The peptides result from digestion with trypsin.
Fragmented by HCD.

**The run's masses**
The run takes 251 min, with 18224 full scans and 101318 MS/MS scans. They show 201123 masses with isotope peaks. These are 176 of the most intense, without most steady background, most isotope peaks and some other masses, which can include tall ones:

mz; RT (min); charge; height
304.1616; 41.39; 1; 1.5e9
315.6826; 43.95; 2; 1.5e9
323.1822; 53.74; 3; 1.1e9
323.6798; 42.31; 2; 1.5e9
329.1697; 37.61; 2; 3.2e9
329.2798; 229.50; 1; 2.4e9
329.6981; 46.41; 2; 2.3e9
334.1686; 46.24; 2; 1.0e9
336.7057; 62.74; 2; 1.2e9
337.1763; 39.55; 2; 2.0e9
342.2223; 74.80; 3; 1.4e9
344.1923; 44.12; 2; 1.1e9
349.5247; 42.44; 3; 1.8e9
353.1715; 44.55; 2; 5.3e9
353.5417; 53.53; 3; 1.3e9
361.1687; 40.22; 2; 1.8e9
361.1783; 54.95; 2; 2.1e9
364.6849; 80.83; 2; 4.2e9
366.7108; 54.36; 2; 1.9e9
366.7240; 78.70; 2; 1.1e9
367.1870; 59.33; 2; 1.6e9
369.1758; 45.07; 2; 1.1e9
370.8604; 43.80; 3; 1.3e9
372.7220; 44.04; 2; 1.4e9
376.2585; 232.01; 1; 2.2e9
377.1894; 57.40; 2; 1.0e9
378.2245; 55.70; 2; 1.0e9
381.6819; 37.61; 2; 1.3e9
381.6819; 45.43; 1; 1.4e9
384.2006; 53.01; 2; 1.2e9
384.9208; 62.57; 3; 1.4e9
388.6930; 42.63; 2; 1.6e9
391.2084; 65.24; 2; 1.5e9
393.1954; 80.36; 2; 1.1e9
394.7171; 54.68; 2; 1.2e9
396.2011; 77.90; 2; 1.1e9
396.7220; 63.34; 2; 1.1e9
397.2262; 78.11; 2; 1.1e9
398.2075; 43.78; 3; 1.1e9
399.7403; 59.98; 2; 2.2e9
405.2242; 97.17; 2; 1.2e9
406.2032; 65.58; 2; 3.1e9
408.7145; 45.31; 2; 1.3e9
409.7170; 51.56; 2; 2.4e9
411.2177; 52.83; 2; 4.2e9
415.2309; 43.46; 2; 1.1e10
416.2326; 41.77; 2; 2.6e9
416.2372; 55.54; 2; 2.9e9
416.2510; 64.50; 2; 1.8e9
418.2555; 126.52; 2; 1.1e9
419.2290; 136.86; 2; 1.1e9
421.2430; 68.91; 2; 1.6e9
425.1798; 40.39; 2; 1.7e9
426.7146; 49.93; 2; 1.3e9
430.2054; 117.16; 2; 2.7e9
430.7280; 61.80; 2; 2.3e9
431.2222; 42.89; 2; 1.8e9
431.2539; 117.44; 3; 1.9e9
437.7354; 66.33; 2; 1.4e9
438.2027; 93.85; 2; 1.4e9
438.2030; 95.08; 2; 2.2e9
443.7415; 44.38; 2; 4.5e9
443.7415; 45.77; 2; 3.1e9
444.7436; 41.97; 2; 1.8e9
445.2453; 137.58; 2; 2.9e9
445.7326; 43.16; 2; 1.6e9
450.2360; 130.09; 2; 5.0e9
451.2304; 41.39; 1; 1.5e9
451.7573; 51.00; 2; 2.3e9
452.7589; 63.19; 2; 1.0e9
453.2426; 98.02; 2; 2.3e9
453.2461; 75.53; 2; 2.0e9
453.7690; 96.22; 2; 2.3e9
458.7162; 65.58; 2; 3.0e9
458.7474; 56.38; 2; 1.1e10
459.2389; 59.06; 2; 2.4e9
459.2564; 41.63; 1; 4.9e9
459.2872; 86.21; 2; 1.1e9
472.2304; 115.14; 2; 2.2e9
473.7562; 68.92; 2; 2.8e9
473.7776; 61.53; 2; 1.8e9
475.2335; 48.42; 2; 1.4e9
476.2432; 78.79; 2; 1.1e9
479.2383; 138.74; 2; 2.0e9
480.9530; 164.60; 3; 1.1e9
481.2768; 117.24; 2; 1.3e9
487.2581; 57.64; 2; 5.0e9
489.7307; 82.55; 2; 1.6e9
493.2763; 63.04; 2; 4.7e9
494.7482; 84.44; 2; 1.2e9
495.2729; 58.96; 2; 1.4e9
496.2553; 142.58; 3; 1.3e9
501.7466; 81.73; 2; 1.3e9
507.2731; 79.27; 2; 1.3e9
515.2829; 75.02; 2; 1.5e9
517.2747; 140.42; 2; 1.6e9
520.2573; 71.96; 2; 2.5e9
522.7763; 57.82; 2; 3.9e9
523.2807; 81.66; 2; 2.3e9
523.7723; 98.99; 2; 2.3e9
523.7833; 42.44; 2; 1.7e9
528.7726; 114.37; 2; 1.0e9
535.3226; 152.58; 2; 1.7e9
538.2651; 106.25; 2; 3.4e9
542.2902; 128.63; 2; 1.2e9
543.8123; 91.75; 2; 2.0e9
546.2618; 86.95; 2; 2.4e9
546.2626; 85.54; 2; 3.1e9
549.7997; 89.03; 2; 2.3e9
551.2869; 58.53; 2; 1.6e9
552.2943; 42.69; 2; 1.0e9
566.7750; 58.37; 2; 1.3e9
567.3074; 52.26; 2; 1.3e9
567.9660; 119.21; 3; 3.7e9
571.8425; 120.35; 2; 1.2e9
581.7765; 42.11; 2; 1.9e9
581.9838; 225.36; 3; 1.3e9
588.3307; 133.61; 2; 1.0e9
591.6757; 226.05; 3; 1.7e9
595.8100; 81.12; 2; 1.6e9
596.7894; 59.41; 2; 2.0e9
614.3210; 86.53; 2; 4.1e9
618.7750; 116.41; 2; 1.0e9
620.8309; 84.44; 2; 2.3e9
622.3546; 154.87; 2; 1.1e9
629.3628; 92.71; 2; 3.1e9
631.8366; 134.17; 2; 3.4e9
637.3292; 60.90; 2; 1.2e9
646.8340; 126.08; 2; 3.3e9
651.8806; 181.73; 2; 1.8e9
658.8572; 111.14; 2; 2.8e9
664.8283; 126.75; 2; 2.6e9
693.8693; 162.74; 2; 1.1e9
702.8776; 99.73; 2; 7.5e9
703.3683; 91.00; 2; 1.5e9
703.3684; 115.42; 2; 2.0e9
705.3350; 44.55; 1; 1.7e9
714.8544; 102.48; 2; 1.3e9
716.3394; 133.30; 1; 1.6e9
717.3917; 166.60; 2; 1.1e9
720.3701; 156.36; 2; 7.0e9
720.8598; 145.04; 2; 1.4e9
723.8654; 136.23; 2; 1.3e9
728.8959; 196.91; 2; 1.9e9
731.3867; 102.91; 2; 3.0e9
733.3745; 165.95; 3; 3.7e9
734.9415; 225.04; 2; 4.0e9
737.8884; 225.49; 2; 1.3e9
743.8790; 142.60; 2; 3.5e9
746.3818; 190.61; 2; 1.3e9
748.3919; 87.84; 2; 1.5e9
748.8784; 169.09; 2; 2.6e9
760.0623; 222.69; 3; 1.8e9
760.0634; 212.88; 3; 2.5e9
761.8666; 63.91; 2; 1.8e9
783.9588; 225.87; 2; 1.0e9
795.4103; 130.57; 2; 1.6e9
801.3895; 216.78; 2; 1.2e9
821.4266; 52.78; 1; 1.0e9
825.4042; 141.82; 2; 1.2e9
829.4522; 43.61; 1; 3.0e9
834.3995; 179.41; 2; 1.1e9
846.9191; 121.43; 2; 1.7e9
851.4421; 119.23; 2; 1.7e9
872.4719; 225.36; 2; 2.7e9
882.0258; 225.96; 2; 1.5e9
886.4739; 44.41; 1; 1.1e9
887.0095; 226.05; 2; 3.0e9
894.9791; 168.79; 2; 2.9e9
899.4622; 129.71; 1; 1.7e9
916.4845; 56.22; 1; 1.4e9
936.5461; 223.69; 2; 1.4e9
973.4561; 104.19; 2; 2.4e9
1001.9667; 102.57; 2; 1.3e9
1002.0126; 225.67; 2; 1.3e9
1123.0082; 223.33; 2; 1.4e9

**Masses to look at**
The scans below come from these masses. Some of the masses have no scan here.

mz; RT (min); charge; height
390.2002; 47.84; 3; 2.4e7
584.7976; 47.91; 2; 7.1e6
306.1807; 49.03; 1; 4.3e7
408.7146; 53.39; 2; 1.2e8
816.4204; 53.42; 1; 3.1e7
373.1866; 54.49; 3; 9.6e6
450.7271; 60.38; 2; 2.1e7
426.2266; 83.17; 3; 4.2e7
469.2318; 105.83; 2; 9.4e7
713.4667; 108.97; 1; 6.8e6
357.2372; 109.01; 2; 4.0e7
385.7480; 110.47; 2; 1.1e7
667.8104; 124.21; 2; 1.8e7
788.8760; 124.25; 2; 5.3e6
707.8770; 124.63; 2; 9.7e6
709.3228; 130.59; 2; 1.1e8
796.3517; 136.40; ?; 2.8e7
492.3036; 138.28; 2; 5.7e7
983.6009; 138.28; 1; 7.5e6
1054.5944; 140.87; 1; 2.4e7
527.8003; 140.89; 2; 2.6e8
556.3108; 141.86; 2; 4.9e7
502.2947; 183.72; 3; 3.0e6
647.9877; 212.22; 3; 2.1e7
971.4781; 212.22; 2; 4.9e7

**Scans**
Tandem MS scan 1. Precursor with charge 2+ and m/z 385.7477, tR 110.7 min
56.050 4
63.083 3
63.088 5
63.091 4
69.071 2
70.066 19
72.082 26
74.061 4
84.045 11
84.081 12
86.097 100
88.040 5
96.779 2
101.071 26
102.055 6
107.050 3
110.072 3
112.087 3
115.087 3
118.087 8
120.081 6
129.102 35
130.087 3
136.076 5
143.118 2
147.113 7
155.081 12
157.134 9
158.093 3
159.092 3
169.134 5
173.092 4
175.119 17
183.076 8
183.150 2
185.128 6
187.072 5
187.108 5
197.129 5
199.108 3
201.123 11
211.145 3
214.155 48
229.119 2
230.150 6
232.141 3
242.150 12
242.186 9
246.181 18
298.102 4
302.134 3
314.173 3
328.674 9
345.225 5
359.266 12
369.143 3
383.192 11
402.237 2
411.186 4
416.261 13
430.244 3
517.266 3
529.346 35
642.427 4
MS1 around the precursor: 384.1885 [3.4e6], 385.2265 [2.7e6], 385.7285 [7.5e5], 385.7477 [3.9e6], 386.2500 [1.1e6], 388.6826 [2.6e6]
Top candidate: [Carbamidomethyl]-ALIALGR (high, 85%)
Matched peaks: Imm-L/I (86.097) | a1 (101.071) | Imm-R-17 (112.087) | internal-IA-28 (157.134) | y1-17 (158.093) | y1 (175.119) | internal-IA (185.128) | a2 (214.155) | y2 (232.141) | b2 (242.150) | y3 (345.225) | y4 (416.261) | y5 (529.346) | y6 (642.427)

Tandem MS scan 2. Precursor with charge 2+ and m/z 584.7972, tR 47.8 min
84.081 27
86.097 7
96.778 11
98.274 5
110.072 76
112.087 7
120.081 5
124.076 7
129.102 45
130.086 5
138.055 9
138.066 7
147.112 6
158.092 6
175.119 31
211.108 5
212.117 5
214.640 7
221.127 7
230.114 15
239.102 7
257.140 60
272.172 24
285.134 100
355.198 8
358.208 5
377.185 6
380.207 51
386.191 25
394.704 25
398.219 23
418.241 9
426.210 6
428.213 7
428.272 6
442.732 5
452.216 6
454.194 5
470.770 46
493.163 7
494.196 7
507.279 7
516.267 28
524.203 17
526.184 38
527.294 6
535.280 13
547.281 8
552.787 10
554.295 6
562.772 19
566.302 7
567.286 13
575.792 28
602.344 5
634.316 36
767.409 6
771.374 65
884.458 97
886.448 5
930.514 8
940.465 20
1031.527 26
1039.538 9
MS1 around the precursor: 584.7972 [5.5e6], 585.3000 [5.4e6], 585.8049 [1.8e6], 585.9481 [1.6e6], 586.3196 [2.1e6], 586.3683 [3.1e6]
Top candidate: HFLHSEATAR (very high, 99%)
Matched peaks: Imm-L/I (86.097) | Imm-H (110.072) | Imm-R-17 (112.087) | Imm-F (120.081) | y1-17 (158.092) | y1 (175.119) | a2 (257.140) | b2 (285.134) | y7-18^2 (377.185) | b3-18 (380.207) | y7^2 (386.191) | b3 (398.219) | y4 (418.241) | y8^2 (442.732) | a4 (507.279) | y9^2 (516.267) | b4 (535.280) | y5 (547.281) | parent-18^2 (575.792) | y6 (634.316) | y7 (771.374) | y8 (884.458) | y9 (1031.527)

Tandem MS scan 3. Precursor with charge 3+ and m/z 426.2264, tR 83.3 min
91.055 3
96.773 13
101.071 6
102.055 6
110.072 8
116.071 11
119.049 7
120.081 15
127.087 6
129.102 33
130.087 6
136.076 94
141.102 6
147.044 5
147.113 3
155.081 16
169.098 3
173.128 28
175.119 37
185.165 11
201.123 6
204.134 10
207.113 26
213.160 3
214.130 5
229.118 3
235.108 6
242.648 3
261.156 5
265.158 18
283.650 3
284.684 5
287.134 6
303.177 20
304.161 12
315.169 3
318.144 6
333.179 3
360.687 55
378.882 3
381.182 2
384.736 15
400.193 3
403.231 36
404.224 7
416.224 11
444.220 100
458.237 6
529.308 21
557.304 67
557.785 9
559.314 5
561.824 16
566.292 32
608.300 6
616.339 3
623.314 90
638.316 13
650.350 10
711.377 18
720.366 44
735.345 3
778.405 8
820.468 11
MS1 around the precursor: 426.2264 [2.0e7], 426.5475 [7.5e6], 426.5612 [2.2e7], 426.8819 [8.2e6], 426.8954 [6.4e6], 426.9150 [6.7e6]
Top candidate: GRSE[Methyl]LPGYVER (moderate, 80%); GR[Methyl]SELPGYVER (very low, 5%)
Localization is not certain.
Matched peaks under the best match: Imm-E (102.055) | internal-PG-28 (127.087) | Imm-Y (136.076) | internal-PG (155.081) | y1 (175.119) | internal-VE-28 (201.123) | b2 (214.130) | internal-VE (229.118) | y4^2 (283.650) | y2-17 (287.134) | y2 (304.161) | internal-PGY (318.144) | y6^2 (360.687) | y3 (403.231) | a4 (416.224) | b4 (444.220) | a5 (529.308) | b5 (557.304) | y4 (566.292) | y5 (623.314) | b7 (711.377) | y6 (720.366)

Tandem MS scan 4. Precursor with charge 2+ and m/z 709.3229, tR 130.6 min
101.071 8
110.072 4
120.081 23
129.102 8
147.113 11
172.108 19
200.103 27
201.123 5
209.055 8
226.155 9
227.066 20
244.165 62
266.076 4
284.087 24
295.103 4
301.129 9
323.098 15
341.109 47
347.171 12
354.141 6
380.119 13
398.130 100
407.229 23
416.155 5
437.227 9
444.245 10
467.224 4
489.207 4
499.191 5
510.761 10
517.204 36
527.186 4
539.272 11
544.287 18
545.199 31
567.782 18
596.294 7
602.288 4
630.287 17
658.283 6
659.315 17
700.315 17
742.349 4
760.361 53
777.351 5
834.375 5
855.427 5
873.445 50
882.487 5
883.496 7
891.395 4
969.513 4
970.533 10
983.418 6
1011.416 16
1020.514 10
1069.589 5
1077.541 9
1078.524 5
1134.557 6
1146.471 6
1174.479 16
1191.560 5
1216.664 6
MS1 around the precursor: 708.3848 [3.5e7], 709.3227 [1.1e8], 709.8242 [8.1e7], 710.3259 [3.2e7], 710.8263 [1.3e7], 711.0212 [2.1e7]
Top candidate: EN[Ammonia-loss]GGGFLTDHYPK (moderate, 75%)
Matched peaks: Imm-H (110.072) | Imm-F (120.081) | y1-18 (129.102) | y1 (147.113) | b2-18 (209.055) | y2-18 (226.155) | b2 (227.066) | y2 (244.165) | b3-18 (266.076) | b3 (284.087) | internal-HY (301.129) | b4-18 (323.098) | b4 (341.109) | internal-TDH (354.141) | b5-18 (380.119) | b5 (398.130) | y3 (407.229) | internal-DHY (416.155) | y7^2 (437.227) | internal-LTDH (467.224) | y8^2 (510.761) | a6 (517.204) | b6-18 (527.186) | y9^2 (539.272) | y4 (544.287) | b6 (545.199) | y10^2 (567.782) | y11^2 (596.294) | a7 (630.287) | b7 (658.283) | y5 (659.315) | parent-18^2 (700.315) | y6-18 (742.349) | y6 (760.361) | y7 (873.445) | a10 (983.418) | b10 (1011.416) | y8 (1020.514) | y9 (1077.541) | y10 (1134.557) | b11 (1174.479)

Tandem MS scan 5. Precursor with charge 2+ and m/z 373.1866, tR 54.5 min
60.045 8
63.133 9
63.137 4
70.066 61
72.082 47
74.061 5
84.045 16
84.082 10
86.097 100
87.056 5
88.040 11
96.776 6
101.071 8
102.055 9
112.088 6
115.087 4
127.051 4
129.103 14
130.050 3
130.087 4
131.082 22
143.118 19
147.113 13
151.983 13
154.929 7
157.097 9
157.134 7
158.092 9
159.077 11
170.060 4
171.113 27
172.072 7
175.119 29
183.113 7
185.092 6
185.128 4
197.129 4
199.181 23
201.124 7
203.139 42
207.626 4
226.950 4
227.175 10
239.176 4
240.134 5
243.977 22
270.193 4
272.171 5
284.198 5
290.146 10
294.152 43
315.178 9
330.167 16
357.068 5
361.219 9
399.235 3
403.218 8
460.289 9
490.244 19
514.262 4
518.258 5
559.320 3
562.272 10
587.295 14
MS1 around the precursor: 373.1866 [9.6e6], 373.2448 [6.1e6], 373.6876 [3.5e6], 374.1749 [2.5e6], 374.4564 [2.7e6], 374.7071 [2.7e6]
Top candidate: SAPSMPR (moderate, 75%)
Matched peaks: a1 (60.045) | Imm-P (70.066) | Imm-R-17 (112.088) | a2 (131.082) | y1-17 (158.092) | b2 (159.077) | y1 (175.119) | y2 (272.171) | y5^2 (294.152) | y4 (490.244) | y5 (587.295)

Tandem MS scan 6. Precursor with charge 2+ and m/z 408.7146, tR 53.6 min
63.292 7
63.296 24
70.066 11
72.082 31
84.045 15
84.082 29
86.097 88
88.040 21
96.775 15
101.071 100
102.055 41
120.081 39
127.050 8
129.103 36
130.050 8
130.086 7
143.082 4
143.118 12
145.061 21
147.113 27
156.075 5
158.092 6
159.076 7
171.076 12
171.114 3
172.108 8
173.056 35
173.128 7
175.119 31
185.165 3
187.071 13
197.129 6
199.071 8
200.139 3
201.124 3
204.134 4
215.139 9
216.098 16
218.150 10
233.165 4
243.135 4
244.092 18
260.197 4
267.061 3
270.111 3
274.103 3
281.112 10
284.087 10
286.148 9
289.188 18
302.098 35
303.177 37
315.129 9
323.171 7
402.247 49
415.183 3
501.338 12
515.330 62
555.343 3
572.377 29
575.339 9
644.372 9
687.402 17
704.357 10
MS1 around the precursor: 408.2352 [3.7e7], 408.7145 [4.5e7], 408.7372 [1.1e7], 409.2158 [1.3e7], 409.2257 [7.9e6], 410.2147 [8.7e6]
Top candidate: DGELVQR (very high, 99%)
Matched peaks: Imm-V (72.082) | Imm-E-18 (84.045) | Imm-L/I (86.097) | a1 (88.040) | Imm-Q (101.071) | Imm-E (102.055) | a2 (145.061) | y1-17 (158.092) | internal-GE-28 (159.076) | b2 (173.056) | y1 (175.119) | internal-GE (187.071) | internal-EL-28 (215.139) | internal-EL (243.135) | a3 (274.103) | b3-18 (284.087) | y2-17 (286.148) | b3 (302.098) | y2 (303.177) | y3 (402.247) | b4 (415.183) | y4 (515.330) | y5 (644.372)

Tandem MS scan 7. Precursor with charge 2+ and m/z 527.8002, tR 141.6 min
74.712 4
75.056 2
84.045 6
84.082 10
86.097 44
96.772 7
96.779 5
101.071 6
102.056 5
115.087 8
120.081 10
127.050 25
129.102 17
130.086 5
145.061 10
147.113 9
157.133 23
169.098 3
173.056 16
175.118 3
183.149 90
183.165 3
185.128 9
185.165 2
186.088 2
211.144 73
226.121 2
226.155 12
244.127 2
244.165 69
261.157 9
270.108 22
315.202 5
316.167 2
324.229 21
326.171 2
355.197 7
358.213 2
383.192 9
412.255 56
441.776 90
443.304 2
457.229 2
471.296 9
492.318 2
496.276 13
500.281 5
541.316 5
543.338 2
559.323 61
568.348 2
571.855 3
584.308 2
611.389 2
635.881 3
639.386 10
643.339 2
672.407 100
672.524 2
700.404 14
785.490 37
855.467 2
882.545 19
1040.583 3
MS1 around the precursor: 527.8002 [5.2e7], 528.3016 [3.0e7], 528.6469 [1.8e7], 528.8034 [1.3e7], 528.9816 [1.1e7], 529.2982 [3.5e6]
Top candidate: GDPLLFPAPK (very high, 99%)
Matched peaks: Imm-K-17 (84.082) | Imm-L/I (86.097) | Imm-F (120.081) | y1-18 (129.102) | y1-17 (130.086) | a2 (145.061) | y1 (147.113) | internal-PA (169.098) | b2 (173.056) | internal-PL-28 (183.149) | internal-PL (211.144) | y2-18 (226.155) | y2 (244.165) | internal-LF (261.157) | b3 (270.108) | y3 (315.202) | internal-FPA (316.167) | internal-PLL (324.229) | internal-DPL (326.171) | a4 (355.197) | internal-LFP (358.213) | b4 (383.192) | y4 (412.255) | y8^2 (441.776) | internal-PLLF (471.296) | b5 (496.276) | y5 (559.323) | internal-PLLFP (568.348) | internal-PLLFPA (639.386) | b6 (643.339) | y6 (672.407) | y7 (785.490) | y8 (882.545)

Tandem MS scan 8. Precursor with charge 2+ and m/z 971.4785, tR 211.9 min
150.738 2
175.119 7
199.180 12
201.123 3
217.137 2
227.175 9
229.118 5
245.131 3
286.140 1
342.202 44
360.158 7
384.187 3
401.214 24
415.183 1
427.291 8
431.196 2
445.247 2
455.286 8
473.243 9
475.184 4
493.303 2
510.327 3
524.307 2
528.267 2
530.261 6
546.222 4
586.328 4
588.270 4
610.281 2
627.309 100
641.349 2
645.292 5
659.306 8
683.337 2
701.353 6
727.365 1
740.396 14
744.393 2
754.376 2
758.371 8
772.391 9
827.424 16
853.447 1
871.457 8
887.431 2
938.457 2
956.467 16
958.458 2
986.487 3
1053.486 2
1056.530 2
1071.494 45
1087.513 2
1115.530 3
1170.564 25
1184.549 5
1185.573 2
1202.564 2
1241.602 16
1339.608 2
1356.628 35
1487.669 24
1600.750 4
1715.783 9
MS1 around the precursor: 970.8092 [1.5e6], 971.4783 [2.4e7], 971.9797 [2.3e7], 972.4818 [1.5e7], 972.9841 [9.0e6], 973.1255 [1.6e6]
Top candidate: ILDLMDAVDEAIP[Oxidation]EPER (very high, 99%)
Matched peaks: y1 (175.119) | a2 (199.180) | internal-LD-28 (201.123) | internal-LM-28 (217.137) | b2 (227.175) | internal-LD (229.118) | internal-LM (245.131) | internal-DAV (286.140) | b3 (342.202) | internal-DLM (360.158) | y3-17 (384.187) | y3 (401.214) | internal-AVDE (415.183) | a4 (427.291) | internal-LMDA (431.196) | b4 (455.286) | internal-LDLM (473.243) | internal-DLMD (475.184) | y4 (530.261) | b5 (586.328) | b6-18 (683.337) | b6 (701.353) | a7 (744.393) | b7-18 (754.376) | b7 (772.391) | y7 (827.424) | b8-18 (853.447) | b8 (871.457) | y8-18 (938.457) | y8 (956.467) | b9 (986.487) | y9-18 (1053.486) | y9 (1071.494) | b10 (1115.530) | y10 (1170.564) | y11 (1241.602) | y12-17 (1339.608) | y12 (1356.628) | y13 (1487.669) | y14 (1600.750) | y15 (1715.783)

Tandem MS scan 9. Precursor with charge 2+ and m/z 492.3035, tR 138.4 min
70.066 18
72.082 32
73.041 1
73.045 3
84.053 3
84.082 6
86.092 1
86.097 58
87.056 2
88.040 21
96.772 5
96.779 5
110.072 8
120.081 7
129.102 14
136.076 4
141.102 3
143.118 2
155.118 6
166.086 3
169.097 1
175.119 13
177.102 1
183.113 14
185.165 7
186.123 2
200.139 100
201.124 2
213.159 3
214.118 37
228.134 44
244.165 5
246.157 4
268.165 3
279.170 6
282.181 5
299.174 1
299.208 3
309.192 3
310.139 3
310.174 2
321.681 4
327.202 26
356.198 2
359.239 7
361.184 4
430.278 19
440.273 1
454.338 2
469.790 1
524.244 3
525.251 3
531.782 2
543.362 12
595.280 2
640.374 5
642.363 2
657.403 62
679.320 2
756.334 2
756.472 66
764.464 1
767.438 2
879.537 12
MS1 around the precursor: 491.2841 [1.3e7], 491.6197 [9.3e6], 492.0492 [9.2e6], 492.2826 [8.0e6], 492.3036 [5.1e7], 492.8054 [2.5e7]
Top candidate: NLVNLAIAR (very high, 99%)
Matched peaks: Imm-V (72.082) | Imm-L/I (86.097) | a1 (87.056) | y1 (175.119) | internal-LV-28 (185.165) | internal-VN-28 (186.123) | a2 (200.139) | internal-LV (213.159) | internal-VN (214.118) | b2 (228.134) | y2 (246.157) | a3 (299.208) | b3-18 (309.192) | b3-17 (310.174) | b3 (327.202) | y3 (359.239) | y4 (430.278) | y5 (543.362) | y6-17 (640.374) | y6 (657.403) | y7 (756.472)
Likely co-fragmented peptide: KLVIPPDLAYGER, charge 3, m/z 490.95; its peaks: y3 (361.184) | b4 (454.338) | y4 (524.244) | y5 (595.280)

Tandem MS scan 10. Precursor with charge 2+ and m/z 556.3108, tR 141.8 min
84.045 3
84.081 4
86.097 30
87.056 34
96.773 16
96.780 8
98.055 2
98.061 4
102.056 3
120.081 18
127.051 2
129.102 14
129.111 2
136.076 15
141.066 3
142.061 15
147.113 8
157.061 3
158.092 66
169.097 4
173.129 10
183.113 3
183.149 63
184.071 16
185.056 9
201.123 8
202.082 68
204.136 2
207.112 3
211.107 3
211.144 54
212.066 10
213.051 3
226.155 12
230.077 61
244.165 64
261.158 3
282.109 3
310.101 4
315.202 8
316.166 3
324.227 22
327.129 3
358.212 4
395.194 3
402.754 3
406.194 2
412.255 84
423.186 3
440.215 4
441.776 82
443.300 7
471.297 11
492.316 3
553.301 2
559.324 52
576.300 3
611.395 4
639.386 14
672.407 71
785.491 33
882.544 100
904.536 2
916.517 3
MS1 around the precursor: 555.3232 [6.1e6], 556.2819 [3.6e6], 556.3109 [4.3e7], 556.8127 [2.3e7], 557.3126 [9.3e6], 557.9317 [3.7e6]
Top candidate: GD[Carbamidomethyl]PLLFPAPK (very low, 35%); [Carbamidomethyl]-GDPLLFPAPK (very low, 30%)
Localization is not certain.
Matched peaks under the best match: Imm-K-17 (84.081) | Imm-L/I (86.097) | Imm-F (120.081) | y1-18 (129.102) | y1 (147.113) | internal-PA (169.097) | internal-PL-28 (183.149) | a2 (202.082) | internal-PL (211.144) | b2-18 (212.066) | y2-18 (226.155) | b2 (230.077) | y2 (244.165) | internal-LF (261.158) | y3 (315.202) | internal-FPA (316.166) | internal-PLL (324.227) | b3 (327.129) | internal-LFP (358.212) | y4 (412.255) | b4 (440.215) | y8^2 (441.776) | internal-PLLF (471.297) | b5 (553.301) | y5 (559.324) | internal-PLLFPA (639.386) | y6 (672.407) | y7 (785.491) | y8 (882.544)

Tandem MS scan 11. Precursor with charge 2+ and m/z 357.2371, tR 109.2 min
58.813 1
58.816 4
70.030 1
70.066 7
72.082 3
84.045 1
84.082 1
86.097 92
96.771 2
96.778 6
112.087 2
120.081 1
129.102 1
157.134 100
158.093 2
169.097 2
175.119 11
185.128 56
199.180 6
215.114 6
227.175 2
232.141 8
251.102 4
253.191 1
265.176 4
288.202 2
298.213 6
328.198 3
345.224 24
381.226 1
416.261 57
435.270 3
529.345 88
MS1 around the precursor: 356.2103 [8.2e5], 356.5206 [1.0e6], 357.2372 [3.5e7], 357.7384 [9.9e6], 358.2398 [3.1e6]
Relative to scan 1, this peptide measures about 57.02 Da lighter. Shared peaks include scan 1's y1, y2, y3, y4 and y5. Shifted by that mass: scan 1's b2 to 185.128.
Top candidate: ALIALGR (high, 90%); ALLALGR (very low, 5%)
The I/L forms fit the peaks equally well.
Matched peaks under the best match: Imm-L/I (86.097) | Imm-R-17 (112.087) | a2 (157.134) | y1-17 (158.093) | y1 (175.119) | b2 (185.128) | internal-LI-28 (199.180) | y2-17 (215.114) | internal-LI (227.175) | y2 (232.141) | y5^2 (265.176) | b3 (298.213) | y3-17 (328.198) | y3 (345.224) | y4 (416.261) | y5 (529.345)

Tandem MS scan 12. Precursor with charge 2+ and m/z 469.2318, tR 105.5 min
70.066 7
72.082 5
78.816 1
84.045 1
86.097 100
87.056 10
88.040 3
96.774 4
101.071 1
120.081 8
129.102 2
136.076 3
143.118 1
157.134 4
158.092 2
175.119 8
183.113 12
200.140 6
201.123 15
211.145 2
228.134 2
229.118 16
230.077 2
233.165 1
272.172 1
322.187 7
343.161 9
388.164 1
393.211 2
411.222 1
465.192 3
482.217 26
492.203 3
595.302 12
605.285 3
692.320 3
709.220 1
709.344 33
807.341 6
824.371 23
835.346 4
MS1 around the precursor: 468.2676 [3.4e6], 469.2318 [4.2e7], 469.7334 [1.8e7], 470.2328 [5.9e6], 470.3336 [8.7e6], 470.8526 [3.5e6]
Top candidate: LDNIC[Carbamidomethyl]FR (very high, 99%)
Matched peaks: Imm-L/I (86.097) | Imm-N (87.056) | Imm-D (88.040) | Imm-F (120.081) | y1-17 (158.092) | y1 (175.119) | internal-NI-28 (200.140) | a2 (201.123) | internal-NI (228.134) | b2 (229.118) | internal-DN (230.077) | y2 (322.187) | b3 (343.161) | internal-NIC[Carbamidomethyl] (388.164) | y3-17 (465.192) | y3 (482.217) | y4 (595.302) | y5-17 (692.320) | y5 (709.344) | y6-17 (807.341) | y6 (824.371)

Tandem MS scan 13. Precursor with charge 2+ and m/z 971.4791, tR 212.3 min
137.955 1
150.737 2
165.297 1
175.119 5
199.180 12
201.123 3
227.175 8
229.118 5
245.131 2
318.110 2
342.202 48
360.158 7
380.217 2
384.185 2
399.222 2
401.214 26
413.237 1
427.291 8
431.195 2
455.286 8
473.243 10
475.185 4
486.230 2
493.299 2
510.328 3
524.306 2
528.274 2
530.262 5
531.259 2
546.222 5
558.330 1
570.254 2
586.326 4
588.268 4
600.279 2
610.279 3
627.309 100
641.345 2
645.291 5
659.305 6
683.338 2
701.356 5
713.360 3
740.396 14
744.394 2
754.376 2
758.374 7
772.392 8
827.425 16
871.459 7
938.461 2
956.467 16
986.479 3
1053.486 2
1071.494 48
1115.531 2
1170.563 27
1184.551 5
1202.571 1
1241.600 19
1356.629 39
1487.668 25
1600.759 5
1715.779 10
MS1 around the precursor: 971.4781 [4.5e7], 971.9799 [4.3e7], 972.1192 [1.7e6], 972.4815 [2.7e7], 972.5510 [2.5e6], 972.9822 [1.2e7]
Same precursor as scan 8 and at about the same time. The peaks in common include that scan's y8, y9, y10, y11, y12, y13, y14 and y15.
Top candidate: ILDLMDAVDEAIP[Oxidation]EPER (very high, 99%)
Matched peaks: y1 (175.119) | a2 (199.180) | internal-LD-28 (201.123) | b2 (227.175) | internal-LD (229.118) | internal-LM (245.131) | internal-MDA (318.110) | b3 (342.202) | internal-DLM (360.158) | y3-17 (384.185) | y3 (401.214) | a4 (427.291) | internal-LMDA (431.195) | b4 (455.286) | internal-LDLM (473.243) | internal-DLMD (475.185) | y4 (530.262) | a5 (558.330) | b5 (586.326) | b6-18 (683.338) | b6 (701.356) | a7 (744.394) | b7-18 (754.376) | b7 (772.392) | y7 (827.425) | b8 (871.459) | y8-18 (938.461) | y8 (956.467) | b9 (986.479) | y9-18 (1053.486) | y9 (1071.494) | b10 (1115.531) | y10 (1170.563) | y11 (1241.600) | y12 (1356.629) | y13 (1487.668) | y14 (1600.759) | y15 (1715.779)

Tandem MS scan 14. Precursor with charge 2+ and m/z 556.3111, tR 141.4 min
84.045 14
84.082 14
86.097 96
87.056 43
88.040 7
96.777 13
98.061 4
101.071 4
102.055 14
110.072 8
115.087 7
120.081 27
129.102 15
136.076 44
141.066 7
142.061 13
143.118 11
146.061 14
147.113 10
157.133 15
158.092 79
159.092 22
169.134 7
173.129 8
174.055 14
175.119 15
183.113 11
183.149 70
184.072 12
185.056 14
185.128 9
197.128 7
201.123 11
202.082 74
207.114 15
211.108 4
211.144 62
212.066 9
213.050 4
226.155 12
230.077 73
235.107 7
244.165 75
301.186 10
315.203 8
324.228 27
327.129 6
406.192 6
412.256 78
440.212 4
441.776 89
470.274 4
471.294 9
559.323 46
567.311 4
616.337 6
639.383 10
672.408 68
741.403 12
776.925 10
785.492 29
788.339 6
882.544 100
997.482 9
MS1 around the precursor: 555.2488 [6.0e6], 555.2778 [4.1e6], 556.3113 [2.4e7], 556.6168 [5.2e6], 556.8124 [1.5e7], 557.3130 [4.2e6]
Top candidate: [Carbamidomethyl]-GDPLLFPAPK (low, 45%); GD[Carbamidomethyl]PLLFPAPK (very low, 20%)
Localization is not certain.
Matched peaks under the best match: Imm-K-17 (84.082) | Imm-L/I (86.097) | a1 (87.056) | Imm-D (88.040) | Imm-F (120.081) | y1-18 (129.102) | y1 (147.113) | internal-PL-28 (183.149) | a2 (202.082) | internal-PL (211.144) | b2-18 (212.066) | y2-18 (226.155) | b2 (230.077) | y2 (244.165) | y3 (315.203) | internal-PLL (324.228) | b3 (327.129) | y4 (412.256) | b4 (440.212) | y8^2 (441.776) | internal-PLLF (471.294) | y5 (559.323) | internal-PLLFPA (639.383) | y6 (672.408) | y7 (785.492) | y8 (882.544)

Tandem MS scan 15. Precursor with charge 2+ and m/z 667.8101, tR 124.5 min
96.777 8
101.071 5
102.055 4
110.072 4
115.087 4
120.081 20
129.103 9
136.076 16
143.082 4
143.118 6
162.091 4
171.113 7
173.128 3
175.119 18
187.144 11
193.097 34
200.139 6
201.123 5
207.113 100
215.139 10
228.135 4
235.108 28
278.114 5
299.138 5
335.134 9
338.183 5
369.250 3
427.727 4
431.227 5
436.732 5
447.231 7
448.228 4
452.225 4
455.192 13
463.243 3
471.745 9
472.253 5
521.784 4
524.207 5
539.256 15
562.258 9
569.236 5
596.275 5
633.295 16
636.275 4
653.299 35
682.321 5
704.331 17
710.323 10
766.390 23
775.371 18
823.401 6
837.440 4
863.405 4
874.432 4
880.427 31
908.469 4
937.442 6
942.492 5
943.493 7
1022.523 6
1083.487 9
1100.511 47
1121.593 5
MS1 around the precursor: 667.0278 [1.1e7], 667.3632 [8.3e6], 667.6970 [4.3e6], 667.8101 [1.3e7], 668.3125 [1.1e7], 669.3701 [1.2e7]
Top candidate: no confident match

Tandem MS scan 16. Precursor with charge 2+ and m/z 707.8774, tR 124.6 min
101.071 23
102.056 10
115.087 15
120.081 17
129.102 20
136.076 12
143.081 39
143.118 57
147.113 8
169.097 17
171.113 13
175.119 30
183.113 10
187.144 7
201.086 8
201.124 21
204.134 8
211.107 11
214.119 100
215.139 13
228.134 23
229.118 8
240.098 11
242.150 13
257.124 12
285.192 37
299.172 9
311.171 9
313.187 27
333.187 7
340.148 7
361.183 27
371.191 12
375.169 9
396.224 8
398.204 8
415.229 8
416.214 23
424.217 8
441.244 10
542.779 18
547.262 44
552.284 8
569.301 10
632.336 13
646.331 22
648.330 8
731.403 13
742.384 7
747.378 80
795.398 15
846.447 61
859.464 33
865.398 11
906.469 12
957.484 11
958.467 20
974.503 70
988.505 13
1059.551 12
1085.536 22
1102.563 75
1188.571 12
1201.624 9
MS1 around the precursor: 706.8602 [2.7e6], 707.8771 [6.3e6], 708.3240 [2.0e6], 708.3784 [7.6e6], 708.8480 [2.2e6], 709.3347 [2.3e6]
Top candidate: unidentified

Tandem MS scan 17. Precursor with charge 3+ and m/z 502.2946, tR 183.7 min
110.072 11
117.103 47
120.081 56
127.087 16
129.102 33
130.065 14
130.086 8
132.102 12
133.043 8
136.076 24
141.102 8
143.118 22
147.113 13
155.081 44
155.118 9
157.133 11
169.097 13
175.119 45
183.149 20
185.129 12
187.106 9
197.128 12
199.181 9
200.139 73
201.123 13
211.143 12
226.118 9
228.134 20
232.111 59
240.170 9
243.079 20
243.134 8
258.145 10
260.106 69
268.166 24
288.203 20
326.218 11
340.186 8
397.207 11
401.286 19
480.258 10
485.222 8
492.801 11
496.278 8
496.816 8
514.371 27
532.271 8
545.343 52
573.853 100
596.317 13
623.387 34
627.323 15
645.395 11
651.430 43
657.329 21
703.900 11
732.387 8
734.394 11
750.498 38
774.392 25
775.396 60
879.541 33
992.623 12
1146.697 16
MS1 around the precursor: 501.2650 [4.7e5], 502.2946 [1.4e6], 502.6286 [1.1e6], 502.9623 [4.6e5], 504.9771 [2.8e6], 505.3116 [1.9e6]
Top candidate: VC[Carbamidomethyl]VGPLEVHLLLR (very high, 99%)
Matched peaks: Imm-H (110.072) | internal-GP-28 (127.087) | Imm-C(cam) (133.043) | internal-GP (155.081) | y1 (175.119) | internal-PL-28 (183.149) | internal-PL (211.143) | a2 (232.111) | internal-LE (243.134) | b2 (260.106) | internal-GPL (268.166) | y2 (288.203) | y5^2 (326.218) | internal-PLE (340.186) | internal-GPLE (397.207) | y3 (401.286) | y8^2 (496.816) | y4 (514.371) | y9^2 (545.343) | y10^2 (573.853) | y11^2 (623.387) | y5 (651.430) | y6 (750.498) | y7 (879.541) | y8 (992.623) | y10 (1146.697)

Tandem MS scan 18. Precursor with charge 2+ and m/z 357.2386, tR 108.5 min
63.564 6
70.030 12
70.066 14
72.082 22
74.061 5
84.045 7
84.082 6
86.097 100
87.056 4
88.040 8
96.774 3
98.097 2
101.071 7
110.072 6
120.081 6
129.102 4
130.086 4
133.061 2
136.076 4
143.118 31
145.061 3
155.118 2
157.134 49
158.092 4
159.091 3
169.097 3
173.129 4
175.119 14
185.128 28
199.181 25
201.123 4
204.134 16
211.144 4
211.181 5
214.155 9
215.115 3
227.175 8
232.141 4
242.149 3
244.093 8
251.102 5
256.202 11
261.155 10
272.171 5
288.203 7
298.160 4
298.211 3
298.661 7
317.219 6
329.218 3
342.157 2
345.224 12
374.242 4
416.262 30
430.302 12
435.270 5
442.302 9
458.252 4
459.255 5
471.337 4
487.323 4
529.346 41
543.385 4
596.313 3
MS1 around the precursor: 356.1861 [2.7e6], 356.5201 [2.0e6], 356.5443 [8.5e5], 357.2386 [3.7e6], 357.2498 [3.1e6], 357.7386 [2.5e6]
The same precursor as scan 11. Shared peaks include that scan's b2, b3, y1, y2, y3, y4 and y5.
Top candidate: ALIALGR (high, 90%)
Matched peaks: Imm-L/I (86.097) | a2 (157.134) | y1-17 (158.092) | y1 (175.119) | b2 (185.128) | internal-LI-28 (199.181) | y2-17 (215.115) | internal-LI (227.175) | y2 (232.141) | internal-ALG (242.149) | b3 (298.211) | y3 (345.224) | y4 (416.262) | y5 (529.346)

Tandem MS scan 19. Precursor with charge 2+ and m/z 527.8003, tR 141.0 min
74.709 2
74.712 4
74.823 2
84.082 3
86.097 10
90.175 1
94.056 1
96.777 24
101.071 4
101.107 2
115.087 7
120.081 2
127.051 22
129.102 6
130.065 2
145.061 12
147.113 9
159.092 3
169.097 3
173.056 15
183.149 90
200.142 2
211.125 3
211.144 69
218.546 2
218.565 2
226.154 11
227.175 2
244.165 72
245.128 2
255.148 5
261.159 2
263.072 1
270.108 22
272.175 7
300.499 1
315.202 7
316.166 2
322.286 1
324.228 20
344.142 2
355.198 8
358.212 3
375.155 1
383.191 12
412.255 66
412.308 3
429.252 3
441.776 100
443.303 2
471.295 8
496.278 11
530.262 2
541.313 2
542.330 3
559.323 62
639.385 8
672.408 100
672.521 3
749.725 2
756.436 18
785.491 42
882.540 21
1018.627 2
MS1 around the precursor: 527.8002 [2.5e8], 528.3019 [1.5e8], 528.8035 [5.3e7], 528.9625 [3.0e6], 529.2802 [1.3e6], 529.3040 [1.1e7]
The same precursor as scan 7. Recurring here: scan 7's y2, y3, y4, y5, y6, y7, y8 and y8^2.
Top candidate: GDPLLFPAPK (very high, 99%)
Matched peaks: Imm-K-17 (84.082) | Imm-L/I (86.097) | Imm-K (101.107) | Imm-F (120.081) | y1-18 (129.102) | a2 (145.061) | y1 (147.113) | internal-PA (169.097) | b2 (173.056) | internal-PL-28 (183.149) | internal-PL (211.144) | y2-18 (226.154) | internal-LL (227.175) | y2 (244.165) | internal-FP (245.128) | internal-LF (261.159) | b3 (270.108) | y3 (315.202) | internal-FPA (316.166) | internal-PLL (324.228) | a4 (355.198) | internal-LFP (358.212) | b4 (383.191) | y4 (412.255) | internal-LFPA (429.252) | y8^2 (441.776) | internal-PLLF (471.295) | b5 (496.278) | y5 (559.323) | internal-PLLFPA (639.385) | y6 (672.408) | y7 (785.491) | y8 (882.540)

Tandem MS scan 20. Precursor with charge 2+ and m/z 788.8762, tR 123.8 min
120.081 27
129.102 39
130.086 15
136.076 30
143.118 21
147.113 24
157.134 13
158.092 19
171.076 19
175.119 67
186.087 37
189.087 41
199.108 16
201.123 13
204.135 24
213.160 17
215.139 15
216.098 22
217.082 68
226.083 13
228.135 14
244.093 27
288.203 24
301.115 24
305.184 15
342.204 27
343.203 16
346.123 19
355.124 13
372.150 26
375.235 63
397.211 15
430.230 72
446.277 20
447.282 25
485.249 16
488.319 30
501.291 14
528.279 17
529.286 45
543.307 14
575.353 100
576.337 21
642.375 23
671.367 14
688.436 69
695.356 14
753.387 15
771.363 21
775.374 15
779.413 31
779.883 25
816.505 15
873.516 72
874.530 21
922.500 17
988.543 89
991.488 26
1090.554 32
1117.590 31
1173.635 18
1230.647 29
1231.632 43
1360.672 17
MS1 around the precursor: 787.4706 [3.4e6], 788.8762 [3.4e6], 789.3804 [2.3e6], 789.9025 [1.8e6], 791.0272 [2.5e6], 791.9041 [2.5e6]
Top candidate: SEENEDGQLTLSVR (very high, 99%)
Matched peaks: y1-17 (158.092) | y1 (175.119) | a2 (189.087) | b2 (217.082) | internal-DGQ (301.115) | b3 (346.123) | y5 (575.353) | y6 (688.436) | y8 (873.516) | y9 (988.543) | y10 (1117.590) | y11 (1231.632) | y12 (1360.672)

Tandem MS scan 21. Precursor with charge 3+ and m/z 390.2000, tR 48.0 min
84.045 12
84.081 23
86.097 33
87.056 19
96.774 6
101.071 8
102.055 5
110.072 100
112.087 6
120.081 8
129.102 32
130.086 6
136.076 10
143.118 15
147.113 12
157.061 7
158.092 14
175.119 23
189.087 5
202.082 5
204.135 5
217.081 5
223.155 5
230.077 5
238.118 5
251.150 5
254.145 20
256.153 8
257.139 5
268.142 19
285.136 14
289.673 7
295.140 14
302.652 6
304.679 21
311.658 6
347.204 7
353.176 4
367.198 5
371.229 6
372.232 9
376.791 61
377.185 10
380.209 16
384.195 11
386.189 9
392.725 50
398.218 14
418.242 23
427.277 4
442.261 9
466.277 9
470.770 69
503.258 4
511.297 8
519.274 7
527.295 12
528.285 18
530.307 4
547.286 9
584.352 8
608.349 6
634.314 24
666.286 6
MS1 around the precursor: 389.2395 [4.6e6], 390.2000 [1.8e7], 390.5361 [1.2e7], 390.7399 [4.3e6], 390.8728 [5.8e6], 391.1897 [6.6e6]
The same neutral mass as scan 2, at another charge and at about the same time. Recurring here: that scan's b2, b3, y1, y4, y5, y6 and y7^2.
Top candidate: HFLHSEATAR (very high, 99%)
Matched peaks: Imm-E-18 (84.045) | Imm-L/I (86.097) | Imm-E (102.055) | Imm-H (110.072) | Imm-R-17 (112.087) | Imm-F (120.081) | y1-17 (158.092) | y1 (175.119) | a2 (257.139) | b4^2 (268.142) | b2 (285.136) | b5-18^2 (302.652) | b5^2 (311.658) | y3 (347.204) | y7-18^2 (377.185) | b3-18 (380.209) | parent-18^3 (384.195) | y7^2 (386.189) | b3 (398.218) | y4 (418.242) | y5 (547.286) | y6 (634.314)

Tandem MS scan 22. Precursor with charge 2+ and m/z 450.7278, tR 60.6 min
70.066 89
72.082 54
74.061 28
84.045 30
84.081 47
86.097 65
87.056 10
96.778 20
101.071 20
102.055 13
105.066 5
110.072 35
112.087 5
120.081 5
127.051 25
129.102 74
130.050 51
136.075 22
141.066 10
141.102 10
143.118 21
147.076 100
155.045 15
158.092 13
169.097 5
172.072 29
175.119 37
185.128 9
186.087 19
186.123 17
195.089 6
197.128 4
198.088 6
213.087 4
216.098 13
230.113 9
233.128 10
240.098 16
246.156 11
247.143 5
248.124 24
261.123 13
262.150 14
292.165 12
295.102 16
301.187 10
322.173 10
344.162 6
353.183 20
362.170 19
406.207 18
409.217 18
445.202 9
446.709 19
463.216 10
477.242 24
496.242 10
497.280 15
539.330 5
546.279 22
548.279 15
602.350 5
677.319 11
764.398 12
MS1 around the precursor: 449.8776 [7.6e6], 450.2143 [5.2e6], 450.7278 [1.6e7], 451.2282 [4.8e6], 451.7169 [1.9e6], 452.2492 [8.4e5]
Top candidate: [Gln->pyro-Glu]-QQLAASGSR (low, 55%)
Matched peaks: a1 (84.045) | Imm-L/I (86.097) | Imm-Q (101.071) | Imm-R-17 (112.087) | y1-17 (158.092) | y1 (175.119) | b2 (240.098) | y2 (262.150) | b3 (353.183) | y4 (406.207) | y5 (477.242) | y6 (548.279)

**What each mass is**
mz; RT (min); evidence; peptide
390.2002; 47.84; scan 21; HFLHSEATAR
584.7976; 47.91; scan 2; HFLHSEATAR
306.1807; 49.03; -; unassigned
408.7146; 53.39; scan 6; DGELVQR
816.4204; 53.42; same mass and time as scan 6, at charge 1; DGELVQR
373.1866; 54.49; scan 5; SAPSMPR (uncertain)
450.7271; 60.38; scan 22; [Gln->pyro-Glu]-QQLAASGSR (uncertain)
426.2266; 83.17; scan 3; GRSE[Methyl]LPGYVER (site uncertain)
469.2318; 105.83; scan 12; LDNIC[Carbamidomethyl]FR
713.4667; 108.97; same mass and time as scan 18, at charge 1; ALIALGR
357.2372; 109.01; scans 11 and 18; ALIALGR
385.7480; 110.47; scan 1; [Carbamidomethyl]-ALIALGR
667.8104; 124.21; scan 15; unassigned
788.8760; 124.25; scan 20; SEENEDGQLTLSVR
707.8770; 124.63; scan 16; unassigned
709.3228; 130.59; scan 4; EN[Ammonia-loss]GGGFLTDHYPK (uncertain)
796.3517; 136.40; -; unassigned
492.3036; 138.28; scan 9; NLVNLAIAR
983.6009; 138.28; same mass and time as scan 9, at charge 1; NLVNLAIAR
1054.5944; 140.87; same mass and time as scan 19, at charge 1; GDPLLFPAPK
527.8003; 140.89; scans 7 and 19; GDPLLFPAPK
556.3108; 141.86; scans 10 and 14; [Carbamidomethyl]-GDPLLFPAPK (only a guess)
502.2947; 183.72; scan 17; VC[Carbamidomethyl]VGPLEVHLLLR
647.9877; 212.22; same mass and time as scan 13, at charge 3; ILDLMDAVDEAIP[Oxidation]EPER
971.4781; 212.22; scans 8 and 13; ILDLMDAVDEAIP[Oxidation]EPER